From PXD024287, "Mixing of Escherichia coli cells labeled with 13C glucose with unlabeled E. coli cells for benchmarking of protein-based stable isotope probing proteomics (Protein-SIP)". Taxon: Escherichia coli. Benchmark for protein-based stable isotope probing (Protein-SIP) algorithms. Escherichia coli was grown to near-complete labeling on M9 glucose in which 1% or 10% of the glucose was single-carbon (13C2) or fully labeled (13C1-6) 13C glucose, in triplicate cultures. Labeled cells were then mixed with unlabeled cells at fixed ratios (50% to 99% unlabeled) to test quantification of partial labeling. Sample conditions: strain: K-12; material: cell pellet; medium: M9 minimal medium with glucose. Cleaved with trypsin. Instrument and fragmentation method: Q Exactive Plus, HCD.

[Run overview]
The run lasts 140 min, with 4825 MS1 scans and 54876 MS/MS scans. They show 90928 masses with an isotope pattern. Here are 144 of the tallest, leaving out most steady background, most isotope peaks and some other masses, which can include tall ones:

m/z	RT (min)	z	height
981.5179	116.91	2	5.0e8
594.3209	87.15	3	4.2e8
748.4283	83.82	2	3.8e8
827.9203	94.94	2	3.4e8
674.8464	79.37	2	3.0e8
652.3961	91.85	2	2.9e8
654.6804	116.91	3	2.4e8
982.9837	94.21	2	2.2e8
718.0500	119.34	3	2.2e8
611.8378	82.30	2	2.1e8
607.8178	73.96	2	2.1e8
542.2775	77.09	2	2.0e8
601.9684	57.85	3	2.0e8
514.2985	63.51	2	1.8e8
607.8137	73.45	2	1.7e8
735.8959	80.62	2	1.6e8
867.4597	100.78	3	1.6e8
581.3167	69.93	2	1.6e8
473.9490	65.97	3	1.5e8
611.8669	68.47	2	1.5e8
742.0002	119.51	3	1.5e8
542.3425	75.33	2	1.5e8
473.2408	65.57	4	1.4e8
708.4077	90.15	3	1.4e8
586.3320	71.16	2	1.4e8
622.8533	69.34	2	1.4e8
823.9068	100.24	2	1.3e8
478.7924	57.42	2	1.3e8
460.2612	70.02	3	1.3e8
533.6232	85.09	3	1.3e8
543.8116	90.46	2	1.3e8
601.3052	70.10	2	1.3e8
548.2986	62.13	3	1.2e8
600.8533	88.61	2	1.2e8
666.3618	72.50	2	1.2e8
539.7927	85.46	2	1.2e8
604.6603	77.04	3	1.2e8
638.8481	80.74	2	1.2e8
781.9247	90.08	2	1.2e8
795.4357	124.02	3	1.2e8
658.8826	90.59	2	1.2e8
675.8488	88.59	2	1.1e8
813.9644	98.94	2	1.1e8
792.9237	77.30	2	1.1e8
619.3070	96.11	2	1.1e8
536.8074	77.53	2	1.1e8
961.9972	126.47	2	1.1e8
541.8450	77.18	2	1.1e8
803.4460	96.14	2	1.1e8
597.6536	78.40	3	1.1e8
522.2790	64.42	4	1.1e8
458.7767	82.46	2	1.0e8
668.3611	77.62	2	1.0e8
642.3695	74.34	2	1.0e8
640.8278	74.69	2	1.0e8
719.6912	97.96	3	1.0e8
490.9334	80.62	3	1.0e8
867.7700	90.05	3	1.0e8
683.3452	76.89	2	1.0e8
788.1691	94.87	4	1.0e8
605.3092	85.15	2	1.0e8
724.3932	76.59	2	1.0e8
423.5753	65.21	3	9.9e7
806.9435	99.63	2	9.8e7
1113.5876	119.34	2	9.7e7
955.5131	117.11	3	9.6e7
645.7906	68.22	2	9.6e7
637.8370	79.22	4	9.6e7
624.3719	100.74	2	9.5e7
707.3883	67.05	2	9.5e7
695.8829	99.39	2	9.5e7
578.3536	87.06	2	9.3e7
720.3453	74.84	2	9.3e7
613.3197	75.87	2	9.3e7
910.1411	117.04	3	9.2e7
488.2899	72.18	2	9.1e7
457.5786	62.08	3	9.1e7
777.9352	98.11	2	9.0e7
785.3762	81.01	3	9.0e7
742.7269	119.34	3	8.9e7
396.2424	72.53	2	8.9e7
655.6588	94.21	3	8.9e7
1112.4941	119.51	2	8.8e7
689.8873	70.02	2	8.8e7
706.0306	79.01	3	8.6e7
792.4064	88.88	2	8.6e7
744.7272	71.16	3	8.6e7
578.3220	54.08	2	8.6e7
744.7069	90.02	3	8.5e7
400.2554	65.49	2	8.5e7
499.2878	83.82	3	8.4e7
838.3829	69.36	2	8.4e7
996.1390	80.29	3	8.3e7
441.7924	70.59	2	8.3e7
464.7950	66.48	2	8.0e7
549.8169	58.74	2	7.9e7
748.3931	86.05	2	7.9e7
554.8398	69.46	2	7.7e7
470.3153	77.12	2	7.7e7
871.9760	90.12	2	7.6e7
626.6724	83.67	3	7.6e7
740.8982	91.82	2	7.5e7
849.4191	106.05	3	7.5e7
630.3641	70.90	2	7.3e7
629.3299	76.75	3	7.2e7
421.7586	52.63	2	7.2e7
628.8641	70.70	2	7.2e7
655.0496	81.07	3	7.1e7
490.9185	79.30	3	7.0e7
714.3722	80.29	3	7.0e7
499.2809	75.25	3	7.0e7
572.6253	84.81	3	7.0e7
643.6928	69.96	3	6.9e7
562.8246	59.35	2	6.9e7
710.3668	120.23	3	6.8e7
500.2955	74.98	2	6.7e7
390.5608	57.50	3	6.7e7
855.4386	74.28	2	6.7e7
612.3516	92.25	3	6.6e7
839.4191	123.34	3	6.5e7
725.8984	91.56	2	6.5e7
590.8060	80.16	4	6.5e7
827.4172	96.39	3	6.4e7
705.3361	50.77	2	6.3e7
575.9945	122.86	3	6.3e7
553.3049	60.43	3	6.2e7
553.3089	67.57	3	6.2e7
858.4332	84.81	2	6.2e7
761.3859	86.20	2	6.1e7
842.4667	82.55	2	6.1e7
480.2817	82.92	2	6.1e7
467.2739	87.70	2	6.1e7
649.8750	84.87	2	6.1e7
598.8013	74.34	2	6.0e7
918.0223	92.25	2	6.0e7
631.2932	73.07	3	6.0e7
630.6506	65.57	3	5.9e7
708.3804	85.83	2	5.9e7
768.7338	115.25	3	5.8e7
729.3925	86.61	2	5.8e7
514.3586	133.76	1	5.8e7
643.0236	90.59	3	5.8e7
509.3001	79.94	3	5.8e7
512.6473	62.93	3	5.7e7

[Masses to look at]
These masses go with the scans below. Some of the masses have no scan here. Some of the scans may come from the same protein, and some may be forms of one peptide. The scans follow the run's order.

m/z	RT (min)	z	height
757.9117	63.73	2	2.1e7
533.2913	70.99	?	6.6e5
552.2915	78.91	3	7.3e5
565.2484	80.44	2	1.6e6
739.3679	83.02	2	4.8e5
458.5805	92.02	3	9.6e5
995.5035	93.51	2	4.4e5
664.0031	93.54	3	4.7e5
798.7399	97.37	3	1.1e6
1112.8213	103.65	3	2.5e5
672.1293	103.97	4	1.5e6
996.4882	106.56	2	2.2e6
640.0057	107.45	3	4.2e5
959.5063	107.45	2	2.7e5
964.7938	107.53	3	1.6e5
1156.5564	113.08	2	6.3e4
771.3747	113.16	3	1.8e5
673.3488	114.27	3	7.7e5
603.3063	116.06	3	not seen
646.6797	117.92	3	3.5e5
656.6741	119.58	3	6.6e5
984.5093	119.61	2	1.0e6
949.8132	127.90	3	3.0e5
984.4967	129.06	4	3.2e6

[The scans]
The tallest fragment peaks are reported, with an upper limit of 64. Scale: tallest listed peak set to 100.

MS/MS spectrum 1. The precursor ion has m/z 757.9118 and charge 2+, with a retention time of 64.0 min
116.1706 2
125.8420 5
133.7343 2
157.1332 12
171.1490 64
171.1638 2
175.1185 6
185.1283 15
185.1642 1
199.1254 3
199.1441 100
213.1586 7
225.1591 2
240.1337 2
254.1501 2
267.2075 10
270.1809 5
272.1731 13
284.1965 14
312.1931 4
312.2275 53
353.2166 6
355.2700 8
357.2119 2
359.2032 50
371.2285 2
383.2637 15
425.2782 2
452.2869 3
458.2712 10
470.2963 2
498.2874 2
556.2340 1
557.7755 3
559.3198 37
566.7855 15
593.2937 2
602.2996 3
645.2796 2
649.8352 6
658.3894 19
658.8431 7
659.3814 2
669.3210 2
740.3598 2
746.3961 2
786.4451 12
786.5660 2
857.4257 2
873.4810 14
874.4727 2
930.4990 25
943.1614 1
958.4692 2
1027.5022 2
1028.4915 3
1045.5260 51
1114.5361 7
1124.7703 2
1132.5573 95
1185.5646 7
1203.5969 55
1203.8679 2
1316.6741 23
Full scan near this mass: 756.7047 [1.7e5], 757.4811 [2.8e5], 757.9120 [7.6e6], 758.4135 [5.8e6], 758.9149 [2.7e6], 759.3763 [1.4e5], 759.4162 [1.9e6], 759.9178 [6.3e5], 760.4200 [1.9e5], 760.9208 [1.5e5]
Fragment ions: no ion series assigned
Top hit: none found

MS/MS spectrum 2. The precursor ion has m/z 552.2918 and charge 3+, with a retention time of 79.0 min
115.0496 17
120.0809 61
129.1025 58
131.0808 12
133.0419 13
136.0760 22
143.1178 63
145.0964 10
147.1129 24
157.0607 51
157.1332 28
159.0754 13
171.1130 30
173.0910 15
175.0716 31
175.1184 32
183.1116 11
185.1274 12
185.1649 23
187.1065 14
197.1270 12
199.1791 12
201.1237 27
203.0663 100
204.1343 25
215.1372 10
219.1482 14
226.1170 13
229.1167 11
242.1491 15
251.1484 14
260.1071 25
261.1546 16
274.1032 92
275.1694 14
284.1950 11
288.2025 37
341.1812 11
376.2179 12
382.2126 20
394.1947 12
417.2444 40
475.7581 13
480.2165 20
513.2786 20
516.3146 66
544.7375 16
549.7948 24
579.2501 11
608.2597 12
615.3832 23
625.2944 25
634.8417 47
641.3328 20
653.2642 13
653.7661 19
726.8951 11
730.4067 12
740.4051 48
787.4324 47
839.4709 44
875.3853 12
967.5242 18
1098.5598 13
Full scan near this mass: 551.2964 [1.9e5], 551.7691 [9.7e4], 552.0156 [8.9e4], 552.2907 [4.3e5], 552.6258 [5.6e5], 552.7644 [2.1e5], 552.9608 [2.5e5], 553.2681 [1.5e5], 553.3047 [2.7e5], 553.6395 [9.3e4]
Fragment ions: 129.1025 = y1-H2O, 147.1129 = y1, 175.0716 = a2, 187.1065 = y2-NH3, 203.0663 = b2, 204.1343 = y2, 242.1491 = int(ALG), 274.1032 = b3, 275.1694 = y3, 284.1950 = int(LGL), 376.2179 = y4, 475.7581 = y9-NH3^2+, 513.2786 = y5, 549.7948 = y10^2+, 634.8417 = y12^2+, 641.3328 = y6, 726.8951 = y14^2+, 740.4051 = y7, 839.4709 = y8, 967.5242 = y9, 1098.5598 = y10
Top hit: SDALGLMQVVQHTAGK (confident)
Source protein: Membrane-bound lytic murein transglycosylase C (mltC, Q8XCS6)

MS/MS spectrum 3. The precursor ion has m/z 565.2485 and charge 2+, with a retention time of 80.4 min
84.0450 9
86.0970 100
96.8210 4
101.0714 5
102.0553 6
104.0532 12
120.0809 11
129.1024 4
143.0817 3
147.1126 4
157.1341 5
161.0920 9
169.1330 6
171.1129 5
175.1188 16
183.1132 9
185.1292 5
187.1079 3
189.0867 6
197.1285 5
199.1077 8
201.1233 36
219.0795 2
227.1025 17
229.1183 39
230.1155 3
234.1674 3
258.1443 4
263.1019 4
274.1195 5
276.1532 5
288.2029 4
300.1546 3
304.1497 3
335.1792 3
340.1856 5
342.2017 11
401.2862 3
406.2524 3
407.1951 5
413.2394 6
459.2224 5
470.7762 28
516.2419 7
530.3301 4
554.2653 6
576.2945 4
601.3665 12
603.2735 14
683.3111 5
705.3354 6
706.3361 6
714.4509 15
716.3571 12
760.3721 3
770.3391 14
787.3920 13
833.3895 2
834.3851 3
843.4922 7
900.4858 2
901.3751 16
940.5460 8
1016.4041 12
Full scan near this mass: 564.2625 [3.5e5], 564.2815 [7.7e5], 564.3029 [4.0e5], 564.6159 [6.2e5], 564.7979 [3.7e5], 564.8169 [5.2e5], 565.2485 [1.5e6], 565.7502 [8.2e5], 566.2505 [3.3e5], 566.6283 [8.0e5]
Fragment ions: 84.0450 = imm. E-H2O, 86.0970 = imm. L/I, 102.0553 = imm. E, 104.0532 = imm. M, 120.0809 = imm. F, 129.1024 = y1-H2O, 147.1126 = y1, 201.1233 = a2, 219.0795 = int(MS), 229.1183 = b2, 258.1443 = y2-H2O, 276.1532 = y2, 407.1951 = y3, 554.2653 = y4, 683.3111 = y5, 770.3391 = y6, 901.3751 = y7, 1016.4041 = y8
Top hit: IDMSEFMEK (confident)
Source protein: Chaperone protein ClpB (clpB, P63285)
Further peaks fit a co-eluting peptide: TSPELAELLR, 2+, precursor 564.82. Ions: 175.1188 = y1, 189.0867 = b2, 288.2029 = y2, 401.2862 = y3, 530.3301 = y4, 601.3665 = y5, 714.4509 = y6, 843.4922 = y7, 940.5460 = y8

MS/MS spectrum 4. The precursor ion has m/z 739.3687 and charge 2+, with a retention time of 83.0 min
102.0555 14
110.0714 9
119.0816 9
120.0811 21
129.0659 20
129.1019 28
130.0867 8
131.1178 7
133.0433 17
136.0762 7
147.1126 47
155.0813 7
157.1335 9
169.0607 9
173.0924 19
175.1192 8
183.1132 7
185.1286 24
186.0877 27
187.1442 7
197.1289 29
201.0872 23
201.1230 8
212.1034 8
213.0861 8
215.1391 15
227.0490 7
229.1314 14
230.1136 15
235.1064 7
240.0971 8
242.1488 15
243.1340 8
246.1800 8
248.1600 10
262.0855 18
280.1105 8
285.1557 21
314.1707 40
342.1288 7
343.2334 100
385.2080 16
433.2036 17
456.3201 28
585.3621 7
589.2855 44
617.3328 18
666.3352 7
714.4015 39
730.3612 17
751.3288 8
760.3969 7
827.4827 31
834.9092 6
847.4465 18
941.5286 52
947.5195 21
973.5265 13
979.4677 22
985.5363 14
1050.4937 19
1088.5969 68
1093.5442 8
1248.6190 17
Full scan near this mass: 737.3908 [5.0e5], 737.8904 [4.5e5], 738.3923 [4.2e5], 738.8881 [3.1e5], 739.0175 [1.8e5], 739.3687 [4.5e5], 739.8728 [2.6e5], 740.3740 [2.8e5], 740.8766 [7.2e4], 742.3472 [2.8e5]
Fragment ions: 102.0555 = imm. E, 120.0811 = imm. F, 129.0659 = b2, 129.1019 = y1-H2O, 130.0867 = y1-NH3, 133.0433 = imm. C(cam), 147.1126 = y1, 155.0813 = int(AT-H2O), 173.0924 = int(AT), 197.1289 = int(PV), 212.1034 = b3-H2O, 215.1391 = int(LE-CO), 230.1136 = b3, 243.1340 = int(LE), 246.1800 = y2, 262.0855 = int(TC(+57.02)), 343.2334 = y3, 456.3201 = y4, 585.3621 = y5, 666.3352 = y11-H2O^2+, 714.4015 = y6, 730.3612 = parent-H2O^2+, 827.4827 = y7, 941.5286 = y8, 1088.5969 = y9, 1248.6190 = y10
Top hit: GATC(+57.02)FNLEELPVK (confident)
Source protein: Deoxyribose operon repressor (deoR, P0ACK7)

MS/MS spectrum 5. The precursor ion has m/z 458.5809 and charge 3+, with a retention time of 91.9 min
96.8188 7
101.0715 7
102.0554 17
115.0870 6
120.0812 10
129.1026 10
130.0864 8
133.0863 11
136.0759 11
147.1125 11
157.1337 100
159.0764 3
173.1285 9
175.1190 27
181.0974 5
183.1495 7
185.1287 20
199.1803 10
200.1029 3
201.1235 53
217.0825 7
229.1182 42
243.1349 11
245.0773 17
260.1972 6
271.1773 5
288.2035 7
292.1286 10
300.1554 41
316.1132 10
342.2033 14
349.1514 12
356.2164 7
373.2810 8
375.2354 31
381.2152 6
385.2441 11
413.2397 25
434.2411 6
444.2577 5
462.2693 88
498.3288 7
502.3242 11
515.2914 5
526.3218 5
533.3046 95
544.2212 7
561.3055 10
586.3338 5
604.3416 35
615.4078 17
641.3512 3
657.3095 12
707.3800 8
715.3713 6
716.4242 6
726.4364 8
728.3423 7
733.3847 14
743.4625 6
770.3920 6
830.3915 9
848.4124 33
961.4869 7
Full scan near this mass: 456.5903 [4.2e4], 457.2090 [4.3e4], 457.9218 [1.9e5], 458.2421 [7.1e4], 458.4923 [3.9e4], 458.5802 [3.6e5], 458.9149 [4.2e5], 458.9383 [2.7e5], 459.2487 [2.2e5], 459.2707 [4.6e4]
Fragment ions: 102.0554 = imm. E, 157.1337 = a2, 159.0764 = int(AS), 173.1285 = int(SI-CO), 175.1190 = y1, 185.1287 = b2, 201.1235 = int(SI), 217.0825 = int(DE-CO), 229.1182 = int(ID), 245.0773 = int(DE), 271.1773 = y2-NH3, 288.2035 = y2, 300.1554 = b3, 316.1132 = int(DEA), 342.2033 = int(IDL), 375.2354 = y3, 385.2441 = a4, 413.2397 = b4, 444.2577 = y4-H2O, 462.2693 = y4, 498.3288 = a5, 515.2914 = y5-H2O, 526.3218 = b5, 533.3046 = y5, 586.3338 = y6-H2O, 604.3416 = y6, 641.3512 = b6, 715.3713 = y7-H2O, 733.3847 = y7, 770.3920 = b7, 848.4124 = y8, 961.4869 = y9
Top hit: AIDLIDEAASSIR (confident)
Source protein: Chaperone protein ClpB (clpB, P63285)

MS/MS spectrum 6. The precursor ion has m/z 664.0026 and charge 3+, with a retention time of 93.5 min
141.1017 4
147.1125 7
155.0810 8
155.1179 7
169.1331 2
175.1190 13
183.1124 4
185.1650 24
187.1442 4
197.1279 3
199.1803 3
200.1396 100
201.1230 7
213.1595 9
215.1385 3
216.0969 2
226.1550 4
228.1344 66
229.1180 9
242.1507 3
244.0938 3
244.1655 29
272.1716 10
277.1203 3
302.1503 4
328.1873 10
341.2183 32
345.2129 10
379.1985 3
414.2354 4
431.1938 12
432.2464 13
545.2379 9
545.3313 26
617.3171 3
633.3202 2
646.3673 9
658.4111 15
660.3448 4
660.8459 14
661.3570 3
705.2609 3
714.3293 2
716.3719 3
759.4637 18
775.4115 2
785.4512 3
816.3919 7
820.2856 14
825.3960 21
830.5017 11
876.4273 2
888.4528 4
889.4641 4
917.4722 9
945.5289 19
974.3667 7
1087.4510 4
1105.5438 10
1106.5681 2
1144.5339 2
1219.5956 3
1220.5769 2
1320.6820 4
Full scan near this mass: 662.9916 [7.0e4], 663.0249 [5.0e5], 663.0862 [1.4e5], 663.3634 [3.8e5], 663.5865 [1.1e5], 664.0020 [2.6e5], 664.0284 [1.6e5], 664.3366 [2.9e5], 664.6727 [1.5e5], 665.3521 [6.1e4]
Fragment ions: 147.1125 = y1, 155.0810 = int(PG), 183.1124 = int(LS-H2O), 187.1442 = int(TI-CO), 197.1279 = int(TI-H2O), 200.1396 = a2, 201.1230 = int(LS), 215.1385 = int(TI), 216.0969 = int(EN-CO), 226.1550 = y2-H2O, 228.1344 = b2, 244.0938 = int(EN), 244.1655 = y2, 277.1203 = int(FE), 302.1503 = int(PGF), 328.1873 = y3-NH3, 341.2183 = b3, 345.2129 = y3, 414.2354 = y4-H2O, 431.1938 = int(PGFE), 432.2464 = y4, 545.2379 = int(PGFEN), 545.3313 = y5, 658.4111 = y6, 759.4637 = y7, 816.3919 = y15-H2O^2+, 825.3960 = y15^2+, 830.5017 = y8, 945.5289 = y9, 1105.5438 = y10, 1219.5956 = y11
Top hit: NIIPGFENC(+57.02)DATILSTPK (confident)
Source protein: (S)-ureidoglycine aminohydrolase (allE, P75713)

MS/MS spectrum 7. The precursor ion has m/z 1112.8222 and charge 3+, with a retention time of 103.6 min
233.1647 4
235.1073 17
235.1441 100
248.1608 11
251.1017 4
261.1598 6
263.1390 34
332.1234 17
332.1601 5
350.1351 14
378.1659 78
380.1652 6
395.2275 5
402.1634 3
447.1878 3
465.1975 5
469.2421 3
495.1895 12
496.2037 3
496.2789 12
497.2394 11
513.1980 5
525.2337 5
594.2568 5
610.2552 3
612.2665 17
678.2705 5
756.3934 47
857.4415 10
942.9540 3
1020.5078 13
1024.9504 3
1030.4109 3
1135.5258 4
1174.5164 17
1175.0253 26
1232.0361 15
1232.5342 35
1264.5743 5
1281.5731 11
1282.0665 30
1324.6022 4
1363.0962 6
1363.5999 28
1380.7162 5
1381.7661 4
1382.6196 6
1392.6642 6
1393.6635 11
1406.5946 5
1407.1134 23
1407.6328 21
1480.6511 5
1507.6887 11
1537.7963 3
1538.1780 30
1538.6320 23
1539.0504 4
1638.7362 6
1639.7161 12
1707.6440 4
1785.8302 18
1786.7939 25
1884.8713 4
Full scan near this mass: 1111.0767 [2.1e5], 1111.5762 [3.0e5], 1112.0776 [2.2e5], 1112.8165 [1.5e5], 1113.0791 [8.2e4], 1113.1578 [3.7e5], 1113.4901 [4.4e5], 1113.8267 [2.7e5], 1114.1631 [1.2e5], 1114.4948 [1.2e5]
Fragment ions: 235.1073 = int(FS), 235.1441 = a2, 248.1608 = y2, 251.1017 = int(SY), 263.1390 = b2, 332.1234 = int(DFS-H2O), 350.1351 = int(DFS), 378.1659 = b3, 395.2275 = y3, 465.1975 = int(SYVD), 496.2789 = y4, 497.2394 = a4, 513.1980 = int(DFSY), 525.2337 = b4, 594.2568 = b5-H2O, 612.2665 = b5, 756.3934 = y6, 857.4415 = y7, 1020.5078 = y8, 1135.5258 = y9, 1174.5164 = y19^2+, 1175.0253 = y19^2+ M+1, 1232.0361 = y20^2+, 1232.5342 = y20^2+ M+1, 1264.5743 = y10, 1281.5731 = y21^2+, 1282.0665 = y21^2+ M+1, 1363.0962 = y22^2+, 1392.6642 = y11, 1507.6887 = y12, 1638.7362 = y13, 1884.8713 = y15
Top hit: YVDFSYVDGNEYVFMDKEDYTPYTFTK (confident)
Source protein: Elongation factor P-like protein (yeiP, P0A6P0)

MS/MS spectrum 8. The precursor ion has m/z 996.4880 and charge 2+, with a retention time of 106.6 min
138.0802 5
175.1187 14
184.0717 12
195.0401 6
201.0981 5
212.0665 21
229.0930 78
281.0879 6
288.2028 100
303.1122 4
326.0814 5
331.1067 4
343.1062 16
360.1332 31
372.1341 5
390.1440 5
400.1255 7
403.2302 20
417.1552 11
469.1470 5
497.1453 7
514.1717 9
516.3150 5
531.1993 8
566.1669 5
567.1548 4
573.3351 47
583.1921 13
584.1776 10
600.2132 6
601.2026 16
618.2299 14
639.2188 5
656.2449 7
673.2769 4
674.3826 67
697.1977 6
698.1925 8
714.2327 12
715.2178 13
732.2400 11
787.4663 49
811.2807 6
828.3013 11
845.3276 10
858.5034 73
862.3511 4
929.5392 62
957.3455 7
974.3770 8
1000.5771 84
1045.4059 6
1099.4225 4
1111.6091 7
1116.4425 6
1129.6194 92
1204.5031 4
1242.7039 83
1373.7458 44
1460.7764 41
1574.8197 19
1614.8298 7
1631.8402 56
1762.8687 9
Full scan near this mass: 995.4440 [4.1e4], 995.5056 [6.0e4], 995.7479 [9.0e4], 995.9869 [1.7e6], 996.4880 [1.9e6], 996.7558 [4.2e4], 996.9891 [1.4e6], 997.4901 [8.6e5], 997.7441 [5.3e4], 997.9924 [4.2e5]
Fragment ions: no ion series assigned
Top hit: unassigned

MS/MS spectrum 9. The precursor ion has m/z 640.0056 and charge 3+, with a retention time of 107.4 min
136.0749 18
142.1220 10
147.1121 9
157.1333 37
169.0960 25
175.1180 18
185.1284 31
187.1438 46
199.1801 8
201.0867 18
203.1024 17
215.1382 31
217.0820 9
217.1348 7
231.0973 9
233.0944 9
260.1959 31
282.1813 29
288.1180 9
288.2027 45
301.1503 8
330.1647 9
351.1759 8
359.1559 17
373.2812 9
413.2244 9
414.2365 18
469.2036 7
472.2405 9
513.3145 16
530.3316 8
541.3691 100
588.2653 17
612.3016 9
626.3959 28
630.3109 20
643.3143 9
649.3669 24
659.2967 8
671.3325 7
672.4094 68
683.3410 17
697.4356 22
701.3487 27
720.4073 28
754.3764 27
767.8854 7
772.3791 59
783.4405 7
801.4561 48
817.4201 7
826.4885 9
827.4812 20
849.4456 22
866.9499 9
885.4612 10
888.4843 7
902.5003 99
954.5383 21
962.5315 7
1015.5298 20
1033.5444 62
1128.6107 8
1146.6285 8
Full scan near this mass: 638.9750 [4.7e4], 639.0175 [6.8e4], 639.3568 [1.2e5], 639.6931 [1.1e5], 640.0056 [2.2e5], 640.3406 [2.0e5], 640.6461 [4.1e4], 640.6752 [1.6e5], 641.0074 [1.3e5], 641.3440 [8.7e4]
Fragment ions: 147.1121 = y1, 157.1333 = int(AL-CO), 169.0960 = int(PA), 185.1284 = int(AL), 187.1438 = y3^2+, 203.1024 = int(TE-CO), 215.1382 = b2, 217.0820 = int(TD), 231.0973 = int(TE), 233.0944 = int(MT), 260.1959 = y2, 282.1813 = int(PAI), 288.1180 = int(TDA), 301.1503 = int(AASA), 330.1647 = b3, 359.1559 = int(TDAA), 373.2812 = y3, 413.2244 = int(MPAI), 472.2405 = b5, 541.3691 = y5, 612.3016 = b7-H2O, 630.3109 = b7, 672.4094 = y6, 683.3410 = b8-H2O, 701.3487 = b8, 754.3764 = b9-H2O, 772.3791 = b9, 783.4405 = y7-H2O, 801.4561 = y7, 885.4612 = b10, 902.5003 = y8, 1015.5298 = y9-H2O, 1033.5444 = y9, 1128.6107 = y10-H2O, 1146.6285 = y10
Top hit: ITDAASAAALMTEMPAIIK (confident)
Source protein: Protein YffB (yffB, P24178)

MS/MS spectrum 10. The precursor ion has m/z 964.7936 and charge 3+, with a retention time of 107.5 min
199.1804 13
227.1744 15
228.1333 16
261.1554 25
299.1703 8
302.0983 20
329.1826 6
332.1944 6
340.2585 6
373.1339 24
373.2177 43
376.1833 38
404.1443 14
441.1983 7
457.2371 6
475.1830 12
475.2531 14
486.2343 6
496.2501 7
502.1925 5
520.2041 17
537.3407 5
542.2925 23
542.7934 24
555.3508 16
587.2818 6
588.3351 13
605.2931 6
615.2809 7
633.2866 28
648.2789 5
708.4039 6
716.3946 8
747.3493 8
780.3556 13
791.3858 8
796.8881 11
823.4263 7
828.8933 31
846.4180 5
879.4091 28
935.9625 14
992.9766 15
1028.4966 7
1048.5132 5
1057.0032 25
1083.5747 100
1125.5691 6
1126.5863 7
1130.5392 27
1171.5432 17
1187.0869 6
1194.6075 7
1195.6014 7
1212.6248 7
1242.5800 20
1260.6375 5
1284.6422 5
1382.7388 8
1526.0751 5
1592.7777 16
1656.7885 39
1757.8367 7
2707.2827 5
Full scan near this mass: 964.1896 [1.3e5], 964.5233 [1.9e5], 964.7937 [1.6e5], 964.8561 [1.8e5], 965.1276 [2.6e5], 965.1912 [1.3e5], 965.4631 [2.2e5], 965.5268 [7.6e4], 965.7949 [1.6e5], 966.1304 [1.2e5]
Fragment ions: 228.1333 = int(NI), 299.1703 = int(ANI), 302.0983 = b3, 329.1826 = int(NIT), 332.1944 = int(AFL), 373.1339 = b4, 373.2177 = y3, 486.2343 = int(PM(+15.99)AVA), 502.1925 = b5-H2O, 520.2041 = b5, 605.2931 = a6, 615.2809 = b6-H2O, 633.2866 = b6, 648.2789 = y5, 747.3493 = y6, 780.3556 = b7, 828.8933 = y15^2+, 846.4180 = y7, 879.4091 = y16^2+, 935.9625 = y17^2+, 992.9766 = y18^2+, 1028.4966 = y19^2+, 1048.5132 = y20-NH3^2+, 1057.0032 = y20^2+, 1130.5392 = y21^2+, 1171.5432 = y10, 1187.0869 = y22^2+, 1242.5800 = y11, 1260.6375 = y23^2+, 1592.7777 = y15-CH4SO, 1656.7885 = y15, 1757.8367 = y16
Top hit: DGEAFLFGANITPM(+15.99)AVASTHVVC(+57.02)DPTR (confident)
Source protein: SsrA-binding protein (smpB, P0A834)
Further peaks fit a co-eluting peptide: LLLTNPLGSTELELNAQPGNVQLVDNK, 3+, precursor 964.19. Ions: 227.1744 = b2, 261.1554 = y2, 340.2585 = b3, 376.1833 = y3, 475.2531 = y4, 555.3508 = b5, 588.3351 = y5, 716.3946 = y6, 1083.5747 = y10

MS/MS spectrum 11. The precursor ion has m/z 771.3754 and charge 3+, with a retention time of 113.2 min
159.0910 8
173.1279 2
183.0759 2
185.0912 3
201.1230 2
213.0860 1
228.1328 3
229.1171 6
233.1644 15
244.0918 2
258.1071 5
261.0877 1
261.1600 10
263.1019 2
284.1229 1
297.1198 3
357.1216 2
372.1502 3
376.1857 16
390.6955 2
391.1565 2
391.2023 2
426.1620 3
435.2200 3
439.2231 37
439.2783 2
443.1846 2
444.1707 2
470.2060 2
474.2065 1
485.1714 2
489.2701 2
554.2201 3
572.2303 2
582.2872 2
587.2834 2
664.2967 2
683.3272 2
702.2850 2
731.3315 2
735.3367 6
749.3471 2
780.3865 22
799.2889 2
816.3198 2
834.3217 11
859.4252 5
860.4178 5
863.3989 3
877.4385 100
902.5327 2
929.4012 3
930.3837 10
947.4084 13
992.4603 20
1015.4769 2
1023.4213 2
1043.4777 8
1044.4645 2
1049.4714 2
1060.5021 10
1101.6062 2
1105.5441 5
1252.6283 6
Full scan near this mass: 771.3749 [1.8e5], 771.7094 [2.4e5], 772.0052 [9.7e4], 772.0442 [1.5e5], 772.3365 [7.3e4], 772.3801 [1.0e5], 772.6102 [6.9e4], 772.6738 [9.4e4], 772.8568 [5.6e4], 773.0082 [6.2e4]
Fragment ions: 183.0759 = b2-H2O, 185.0912 = int(DP-CO), 201.1230 = int(DL-CO), 213.0860 = int(DP), 229.1171 = int(DL), 233.1644 = int(IF-CO), 244.0918 = int(NE), 258.1071 = int(EQ), 261.1600 = int(IF), 263.1019 = int(FD), 297.1198 = b3-H2O, 372.1502 = int(NEQ), 376.1857 = int(FDL), 390.6955 = y7^2+, 426.1620 = b4-H2O, 435.2200 = y4, 439.2231 = y8^2+, 443.1846 = int(ANEQ), 444.1707 = b4, 489.2701 = int(FDLI), 554.2201 = b5-H2O, 572.2303 = b5, 582.2872 = y5, 683.3272 = y6, 780.3865 = y7, 816.3198 = b7-H2O, 834.3217 = b7, 859.4252 = y8-H2O, 860.4178 = y8-NH3, 877.4385 = y8, 929.4012 = b8-H2O, 930.3837 = b8-NH3, 947.4084 = b8, 992.4603 = y9, 1043.4777 = b9-NH3, 1060.5021 = b9, 1105.5441 = y10, 1252.6283 = y11
Top hit: EANEQFDLIFIDPPTFSNSK (confident)
Source protein: Ribosomal RNA large subunit methyltransferase K/L (rlmL, Q8XDB2)

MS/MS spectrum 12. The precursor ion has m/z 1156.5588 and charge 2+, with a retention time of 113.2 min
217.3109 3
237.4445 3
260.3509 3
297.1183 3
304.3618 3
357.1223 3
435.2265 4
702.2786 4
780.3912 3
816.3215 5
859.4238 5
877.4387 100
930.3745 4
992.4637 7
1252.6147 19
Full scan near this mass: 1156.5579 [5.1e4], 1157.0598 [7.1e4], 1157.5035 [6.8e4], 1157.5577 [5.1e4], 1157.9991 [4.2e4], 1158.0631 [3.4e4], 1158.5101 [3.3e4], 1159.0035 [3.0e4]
Same neutral mass as scan 11, at another charge and at about the same time. The peaks in common include that scan's y7, y8, y9 and y11.
Fragment ions: 297.1183 = b3-H2O, 702.2786 = b6-NH3, 780.3912 = y7, 816.3215 = b7-H2O, 859.4238 = y8-H2O, 877.4387 = y8, 930.3745 = b8-NH3, 992.4637 = y9, 1252.6147 = y11
Top hit: EANEQFDLIFIDPPTFSNSK (fairly confident)
Source protein: Ribosomal RNA large subunit methyltransferase K/L (rlmL, Q8XDB2)

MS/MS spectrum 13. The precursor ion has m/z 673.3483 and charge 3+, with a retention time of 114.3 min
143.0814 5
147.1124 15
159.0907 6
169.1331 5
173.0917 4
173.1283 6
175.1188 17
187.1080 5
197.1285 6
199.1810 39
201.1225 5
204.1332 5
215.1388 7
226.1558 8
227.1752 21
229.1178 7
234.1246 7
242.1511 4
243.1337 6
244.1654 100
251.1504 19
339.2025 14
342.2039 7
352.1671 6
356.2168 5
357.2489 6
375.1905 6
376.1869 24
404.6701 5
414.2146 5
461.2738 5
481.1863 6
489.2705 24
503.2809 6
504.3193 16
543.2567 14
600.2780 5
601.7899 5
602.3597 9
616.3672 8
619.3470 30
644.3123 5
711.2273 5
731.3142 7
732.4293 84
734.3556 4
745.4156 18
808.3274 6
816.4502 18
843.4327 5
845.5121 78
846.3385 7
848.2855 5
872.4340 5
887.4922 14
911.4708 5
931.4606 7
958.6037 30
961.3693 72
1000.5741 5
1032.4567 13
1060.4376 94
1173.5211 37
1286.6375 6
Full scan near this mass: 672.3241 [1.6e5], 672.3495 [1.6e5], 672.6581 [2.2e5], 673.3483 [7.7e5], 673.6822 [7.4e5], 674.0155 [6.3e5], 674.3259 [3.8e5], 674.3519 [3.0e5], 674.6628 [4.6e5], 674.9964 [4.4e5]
Fragment ions: 147.1124 = y1, 199.1810 = int(IL-CO), 201.1225 = int(LD-CO), 226.1558 = y2-H2O, 227.1752 = int(IL), 229.1178 = int(LD), 244.1654 = y2, 251.1504 = b2, 342.2039 = int(LLD), 357.2489 = y3, 376.1869 = int(LDF), 414.2146 = b3, 481.1863 = b8^2+, 489.2705 = int(LLDF), 504.3193 = y4, 543.2567 = b4, 600.2780 = b5, 619.3470 = y5, 731.3142 = b6, 732.4293 = y6, 845.5121 = y7, 846.3385 = b7, 958.6037 = y8, 961.3693 = b8, 1060.4376 = b9, 1173.5211 = b10
Top hit: IHYEGMDDVILLDFLPK (confident)
Source protein: (S)-ureidoglycine aminohydrolase (allE, P75713)

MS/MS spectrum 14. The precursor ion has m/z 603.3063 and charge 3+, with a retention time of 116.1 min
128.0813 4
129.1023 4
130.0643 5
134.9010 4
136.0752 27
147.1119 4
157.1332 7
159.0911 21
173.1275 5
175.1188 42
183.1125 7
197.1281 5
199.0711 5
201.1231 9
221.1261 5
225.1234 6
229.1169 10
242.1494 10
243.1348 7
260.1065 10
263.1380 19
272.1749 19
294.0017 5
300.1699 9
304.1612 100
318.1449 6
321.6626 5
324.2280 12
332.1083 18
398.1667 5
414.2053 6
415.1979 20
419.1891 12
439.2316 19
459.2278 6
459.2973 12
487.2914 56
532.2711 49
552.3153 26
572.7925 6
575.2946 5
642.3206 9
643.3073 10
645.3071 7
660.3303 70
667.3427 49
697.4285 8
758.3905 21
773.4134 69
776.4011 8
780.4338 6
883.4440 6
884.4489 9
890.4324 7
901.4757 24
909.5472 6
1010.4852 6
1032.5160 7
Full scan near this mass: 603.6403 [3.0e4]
Fragment ions: 159.0911 = imm. W, 175.1188 = y1, 201.1231 = int(LD-CO), 229.1169 = int(LD), 242.1494 = int(QL), 260.1065 = int(MQ), 272.1749 = a2, 300.1699 = b2, 304.1612 = y2, 321.6626 = y5-H2O^2+, 415.1979 = b3, 419.1891 = y3, 532.2711 = y4, 642.3206 = y5-H2O, 643.3073 = y5-NH3, 660.3303 = y5, 758.3905 = b6-H2O, 773.4134 = y6, 776.4011 = b6, 884.4489 = y7-NH3, 901.4757 = y7, 1032.5160 = y8
Top hit: WLDLTFMQLQLDER (confident)
Source protein: L-amino acid N-acyltransferase MnaT (mnaT, P76112)

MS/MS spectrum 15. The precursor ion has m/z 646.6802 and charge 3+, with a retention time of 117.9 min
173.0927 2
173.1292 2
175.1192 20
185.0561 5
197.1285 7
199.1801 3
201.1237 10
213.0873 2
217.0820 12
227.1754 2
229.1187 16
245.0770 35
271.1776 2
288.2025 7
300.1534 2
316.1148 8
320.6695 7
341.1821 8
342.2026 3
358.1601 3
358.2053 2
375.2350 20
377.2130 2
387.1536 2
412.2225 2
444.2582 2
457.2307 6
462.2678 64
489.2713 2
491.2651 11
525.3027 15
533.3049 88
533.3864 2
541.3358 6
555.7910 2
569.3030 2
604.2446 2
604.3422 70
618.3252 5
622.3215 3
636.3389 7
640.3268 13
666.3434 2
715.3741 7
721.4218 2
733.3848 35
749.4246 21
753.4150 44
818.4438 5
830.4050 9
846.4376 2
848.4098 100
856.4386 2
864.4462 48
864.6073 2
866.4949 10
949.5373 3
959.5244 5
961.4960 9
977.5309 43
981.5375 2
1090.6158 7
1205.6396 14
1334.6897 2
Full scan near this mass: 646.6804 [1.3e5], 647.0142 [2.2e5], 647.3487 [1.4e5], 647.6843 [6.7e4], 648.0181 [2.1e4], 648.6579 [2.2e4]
Compared with scan 5, the neutral mass is about 564.30 Da heavier. The peaks in common include scan 5's y2, y3, y4, y5, y6, y7, y8 and y9. Shifted by that mass: that scan's b2 to 749.4246 (b7 here), b3 to 864.4462 (b8 here), b4 to 977.5309 (b9 here), b5 to 1090.6158 (b10 here), b6 to 1205.6396 (b11 here).
Fragment ions: 173.1292 = int(SI-CO), 175.1192 = y1, 197.1285 = a2, 199.1801 = int(LI-CO), 201.1237 = int(SI), 213.0873 = int(PD), 217.0820 = int(DE-CO), 227.1754 = int(LI), 229.1187 = int(ID), 245.0770 = int(DE), 271.1776 = y2-NH3, 288.2025 = y2, 300.1534 = int(AID), 316.1148 = int(DEA), 341.1821 = int(PDK), 342.2026 = int(IDL), 358.1601 = int(IDE), 358.2053 = y3-NH3, 375.2350 = y3, 387.1536 = int(DEAA), 412.2225 = int(PDKA), 444.2582 = y4-H2O, 457.2307 = int(DLID), 462.2678 = y4, 489.2713 = b9^2+, 525.3027 = int(PDKAI), 533.3049 = y5, 604.3422 = y6, 618.3252 = b6-H2O, 636.3389 = b6, 640.3268 = int(PDKAID), 715.3741 = y7-H2O, 721.4218 = a7, 733.3848 = y7, 749.4246 = b7, 830.4050 = y8-H2O, 846.4376 = b8-H2O, 848.4098 = y8, 864.4462 = b8, 949.5373 = a9, 959.5244 = b9-H2O, 961.4960 = y9, 977.5309 = b9, 1090.6158 = b10, 1205.6396 = b11, 1334.6897 = b12
Top hit: (-17.03)-QLPDKAIDLIDEAASSIR (confident)
Source protein: Chaperone protein ClpB (clpB, P63285)

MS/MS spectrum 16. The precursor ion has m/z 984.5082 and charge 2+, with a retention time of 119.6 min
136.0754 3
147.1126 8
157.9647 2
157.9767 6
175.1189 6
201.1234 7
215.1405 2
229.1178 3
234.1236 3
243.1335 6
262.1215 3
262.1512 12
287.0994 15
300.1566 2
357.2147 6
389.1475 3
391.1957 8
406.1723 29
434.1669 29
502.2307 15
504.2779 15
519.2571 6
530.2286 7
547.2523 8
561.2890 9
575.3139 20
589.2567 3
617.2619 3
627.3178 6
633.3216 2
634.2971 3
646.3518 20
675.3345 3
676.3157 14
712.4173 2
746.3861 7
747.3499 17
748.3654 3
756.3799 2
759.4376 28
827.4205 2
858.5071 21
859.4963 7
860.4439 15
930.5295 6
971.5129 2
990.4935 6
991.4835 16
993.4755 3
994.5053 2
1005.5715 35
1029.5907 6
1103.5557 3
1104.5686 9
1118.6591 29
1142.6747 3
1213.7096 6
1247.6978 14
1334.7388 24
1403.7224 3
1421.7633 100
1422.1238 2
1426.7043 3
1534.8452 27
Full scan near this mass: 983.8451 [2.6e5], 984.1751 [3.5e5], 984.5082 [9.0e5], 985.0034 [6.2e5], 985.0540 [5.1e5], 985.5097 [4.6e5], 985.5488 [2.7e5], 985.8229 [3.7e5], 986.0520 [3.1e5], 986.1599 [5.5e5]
Fragment ions: 175.1189 = y1, 201.1234 = int(IS), 215.1405 = int(EL-CO), 243.1335 = int(EL), 262.1512 = y2, 287.0994 = b3, 391.1957 = y3, 406.1723 = a4, 434.1669 = b4, 504.2779 = y4, 519.2571 = a5, 530.2286 = b5-NH3, 547.2523 = b5, 575.3139 = y5, 617.2619 = b6-NH3, 646.3518 = y6, 759.4376 = y7, 858.5071 = y8, 1005.5715 = y9, 1118.6591 = y10, 1247.6978 = y11, 1334.7388 = y12, 1421.7633 = y13, 1534.8452 = y14
Top hit: GDNFISSELFVLAALESR (confident)
Source protein: Chaperone protein ClpB (clpB, P63285)
Further peaks fit a co-eluting peptide: VEVEEGLALVALIGNDLSK, 2+, precursor 985.05. Ions: 147.1126 = y1, 229.1178 = b2, 633.3216 = y6, 756.3799 = b7, 827.4205 = b8, 930.5295 = y9, 1029.5907 = y10, 1142.6747 = y11, 1213.7096 = y12

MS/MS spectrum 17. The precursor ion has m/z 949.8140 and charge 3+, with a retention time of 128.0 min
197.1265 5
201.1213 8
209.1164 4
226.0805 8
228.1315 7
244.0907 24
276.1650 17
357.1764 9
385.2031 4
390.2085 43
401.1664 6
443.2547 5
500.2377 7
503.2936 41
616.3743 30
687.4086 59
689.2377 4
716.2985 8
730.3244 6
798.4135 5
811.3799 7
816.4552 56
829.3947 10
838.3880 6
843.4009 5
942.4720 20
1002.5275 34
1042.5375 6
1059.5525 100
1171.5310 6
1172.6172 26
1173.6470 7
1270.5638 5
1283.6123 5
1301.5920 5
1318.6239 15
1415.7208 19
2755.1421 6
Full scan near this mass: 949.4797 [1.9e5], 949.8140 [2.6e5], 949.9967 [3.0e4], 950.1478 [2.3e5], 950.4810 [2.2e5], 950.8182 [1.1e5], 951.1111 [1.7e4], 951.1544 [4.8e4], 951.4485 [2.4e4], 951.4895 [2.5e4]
Fragment ions: 226.0805 = int(NE-H2O), 228.1315 = int(LN), 244.0907 = int(NE), 276.1650 = y2, 357.1764 = int(INE), 385.2031 = b4, 390.2085 = y3, 401.1664 = int(DGLD), 500.2377 = b5, 503.2936 = y4, 616.3743 = y5, 687.4086 = y6, 716.2985 = b7, 811.3799 = b8-H2O, 816.4552 = y7, 829.3947 = b8, 942.4720 = b9, 1002.5275 = y8, 1042.5375 = y9-NH3, 1059.5525 = y9, 1171.5310 = b11, 1172.6172 = y10, 1301.5920 = b12-NH3, 1318.6239 = b12, 1415.7208 = y12
Top hit: VDGLDSELLNDFINELGWEALLNTR as its M+1 isotope (confident)
Source protein: Protein YffB (yffB, P24178)

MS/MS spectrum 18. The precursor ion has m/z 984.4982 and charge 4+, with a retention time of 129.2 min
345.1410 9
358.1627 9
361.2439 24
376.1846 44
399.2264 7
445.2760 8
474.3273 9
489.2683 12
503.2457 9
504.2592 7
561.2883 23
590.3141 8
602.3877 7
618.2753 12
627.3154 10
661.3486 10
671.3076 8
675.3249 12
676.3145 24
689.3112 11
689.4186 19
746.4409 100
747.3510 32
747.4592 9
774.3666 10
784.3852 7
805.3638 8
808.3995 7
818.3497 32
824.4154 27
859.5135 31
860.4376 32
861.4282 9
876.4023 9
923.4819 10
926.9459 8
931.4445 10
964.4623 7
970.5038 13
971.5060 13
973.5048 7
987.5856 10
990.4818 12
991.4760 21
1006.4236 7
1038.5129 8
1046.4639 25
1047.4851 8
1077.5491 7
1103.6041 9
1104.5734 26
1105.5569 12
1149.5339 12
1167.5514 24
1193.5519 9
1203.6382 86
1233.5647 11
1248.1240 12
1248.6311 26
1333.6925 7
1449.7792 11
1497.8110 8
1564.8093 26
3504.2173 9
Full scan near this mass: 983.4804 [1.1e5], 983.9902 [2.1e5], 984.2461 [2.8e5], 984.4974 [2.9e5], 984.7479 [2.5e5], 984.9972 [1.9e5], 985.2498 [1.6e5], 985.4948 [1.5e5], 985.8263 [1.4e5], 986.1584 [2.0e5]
Fragment ions: 345.1410 = int(TDQ), 361.2439 = y3, 376.1846 = b3, 474.3273 = y4, 489.2683 = b4, 503.2457 = int(PYLE), 590.3141 = b5, 602.3877 = y5, 618.2753 = int(PYLED), 661.3486 = b6, 689.3112 = int(PYLEDA), 689.4186 = y6, 746.4409 = y7, 824.4154 = b7, 859.5135 = y8, 923.4819 = b8, 987.5856 = y9, 1038.5129 = b9, 1149.5339 = b10-H2O, 1167.5514 = b10, 1203.6382 = y11, 1248.1240 = y22^2+, 1248.6311 = y22^2+ M+1, 1449.7792 = y13, 1564.8093 = y14
Top hit: FDLLTAYVDELSAPYLEDAEIDFVTDQLGSQLTLK as its M+2 isotope (confident)
Source protein: Fe/S biogenesis protein NfuA (nfuA, P63022)

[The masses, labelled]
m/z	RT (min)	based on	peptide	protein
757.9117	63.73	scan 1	unknown	-
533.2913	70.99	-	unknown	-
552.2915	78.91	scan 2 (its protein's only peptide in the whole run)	SDALGLMQVVQHTAGK	mltC (rests on one peptide)
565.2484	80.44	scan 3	IDMSEFMEK	clpB
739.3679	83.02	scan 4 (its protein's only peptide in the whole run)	GATC(+57.02)FNLEELPVK	deoR (rests on one peptide)
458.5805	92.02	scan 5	AIDLIDEAASSIR	clpB
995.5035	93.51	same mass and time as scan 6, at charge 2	NIIPGFENC(+57.02)DATILSTPK	allE
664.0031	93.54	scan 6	NIIPGFENC(+57.02)DATILSTPK	allE
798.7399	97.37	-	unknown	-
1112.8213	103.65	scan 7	YVDFSYVDGNEYVFMDKEDYTPYTFTK	yeiP
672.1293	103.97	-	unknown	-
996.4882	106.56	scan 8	unknown	-
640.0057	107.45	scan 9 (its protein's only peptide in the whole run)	ITDAASAAALMTEMPAIIK	yffB (rests on one peptide)
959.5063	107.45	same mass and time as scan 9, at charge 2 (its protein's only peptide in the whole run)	ITDAASAAALMTEMPAIIK	yffB (rests on one peptide)
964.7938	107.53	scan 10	DGEAFLFGANITPM(+15.99)AVASTHVVC(+57.02)DPTR	smpB
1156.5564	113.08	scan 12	EANEQFDLIFIDPPTFSNSK	rlmL
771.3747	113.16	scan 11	EANEQFDLIFIDPPTFSNSK	rlmL
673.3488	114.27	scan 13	IHYEGMDDVILLDFLPK	allE
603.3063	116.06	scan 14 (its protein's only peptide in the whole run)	WLDLTFMQLQLDER	mnaT (rests on one peptide)
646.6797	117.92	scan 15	(-17.03)-QLPDKAIDLIDEAASSIR	clpB
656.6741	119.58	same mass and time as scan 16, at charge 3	GDNFISSELFVLAALESR	clpB
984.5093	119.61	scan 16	GDNFISSELFVLAALESR	clpB
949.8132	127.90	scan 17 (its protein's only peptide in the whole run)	VDGLDSELLNDFINELGWEALLNTR as its M+1 isotope	yffB (rests on one peptide)
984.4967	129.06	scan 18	FDLLTAYVDELSAPYLEDAEIDFVTDQLGSQLTLK as its M+2 isotope	nfuA

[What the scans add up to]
- Scans 3, 5, 15 and 16: 4 peptides of Chaperone protein ClpB (clpB, P63285). These scans cover residues 102-119, 385-402 and 632-640 of its 857 residues.
- Scans 6 and 13: 2 peptides of (S)-ureidoglycine aminohydrolase (allE, P75713). These scans cover residues 37-54 and 157-173 of its 261 residues.
- Scans 9 and 17: 2 peptides of Protein YffB (yffB, P24178). These scans cover residues 34-58 and 73-91 of its 118 residues.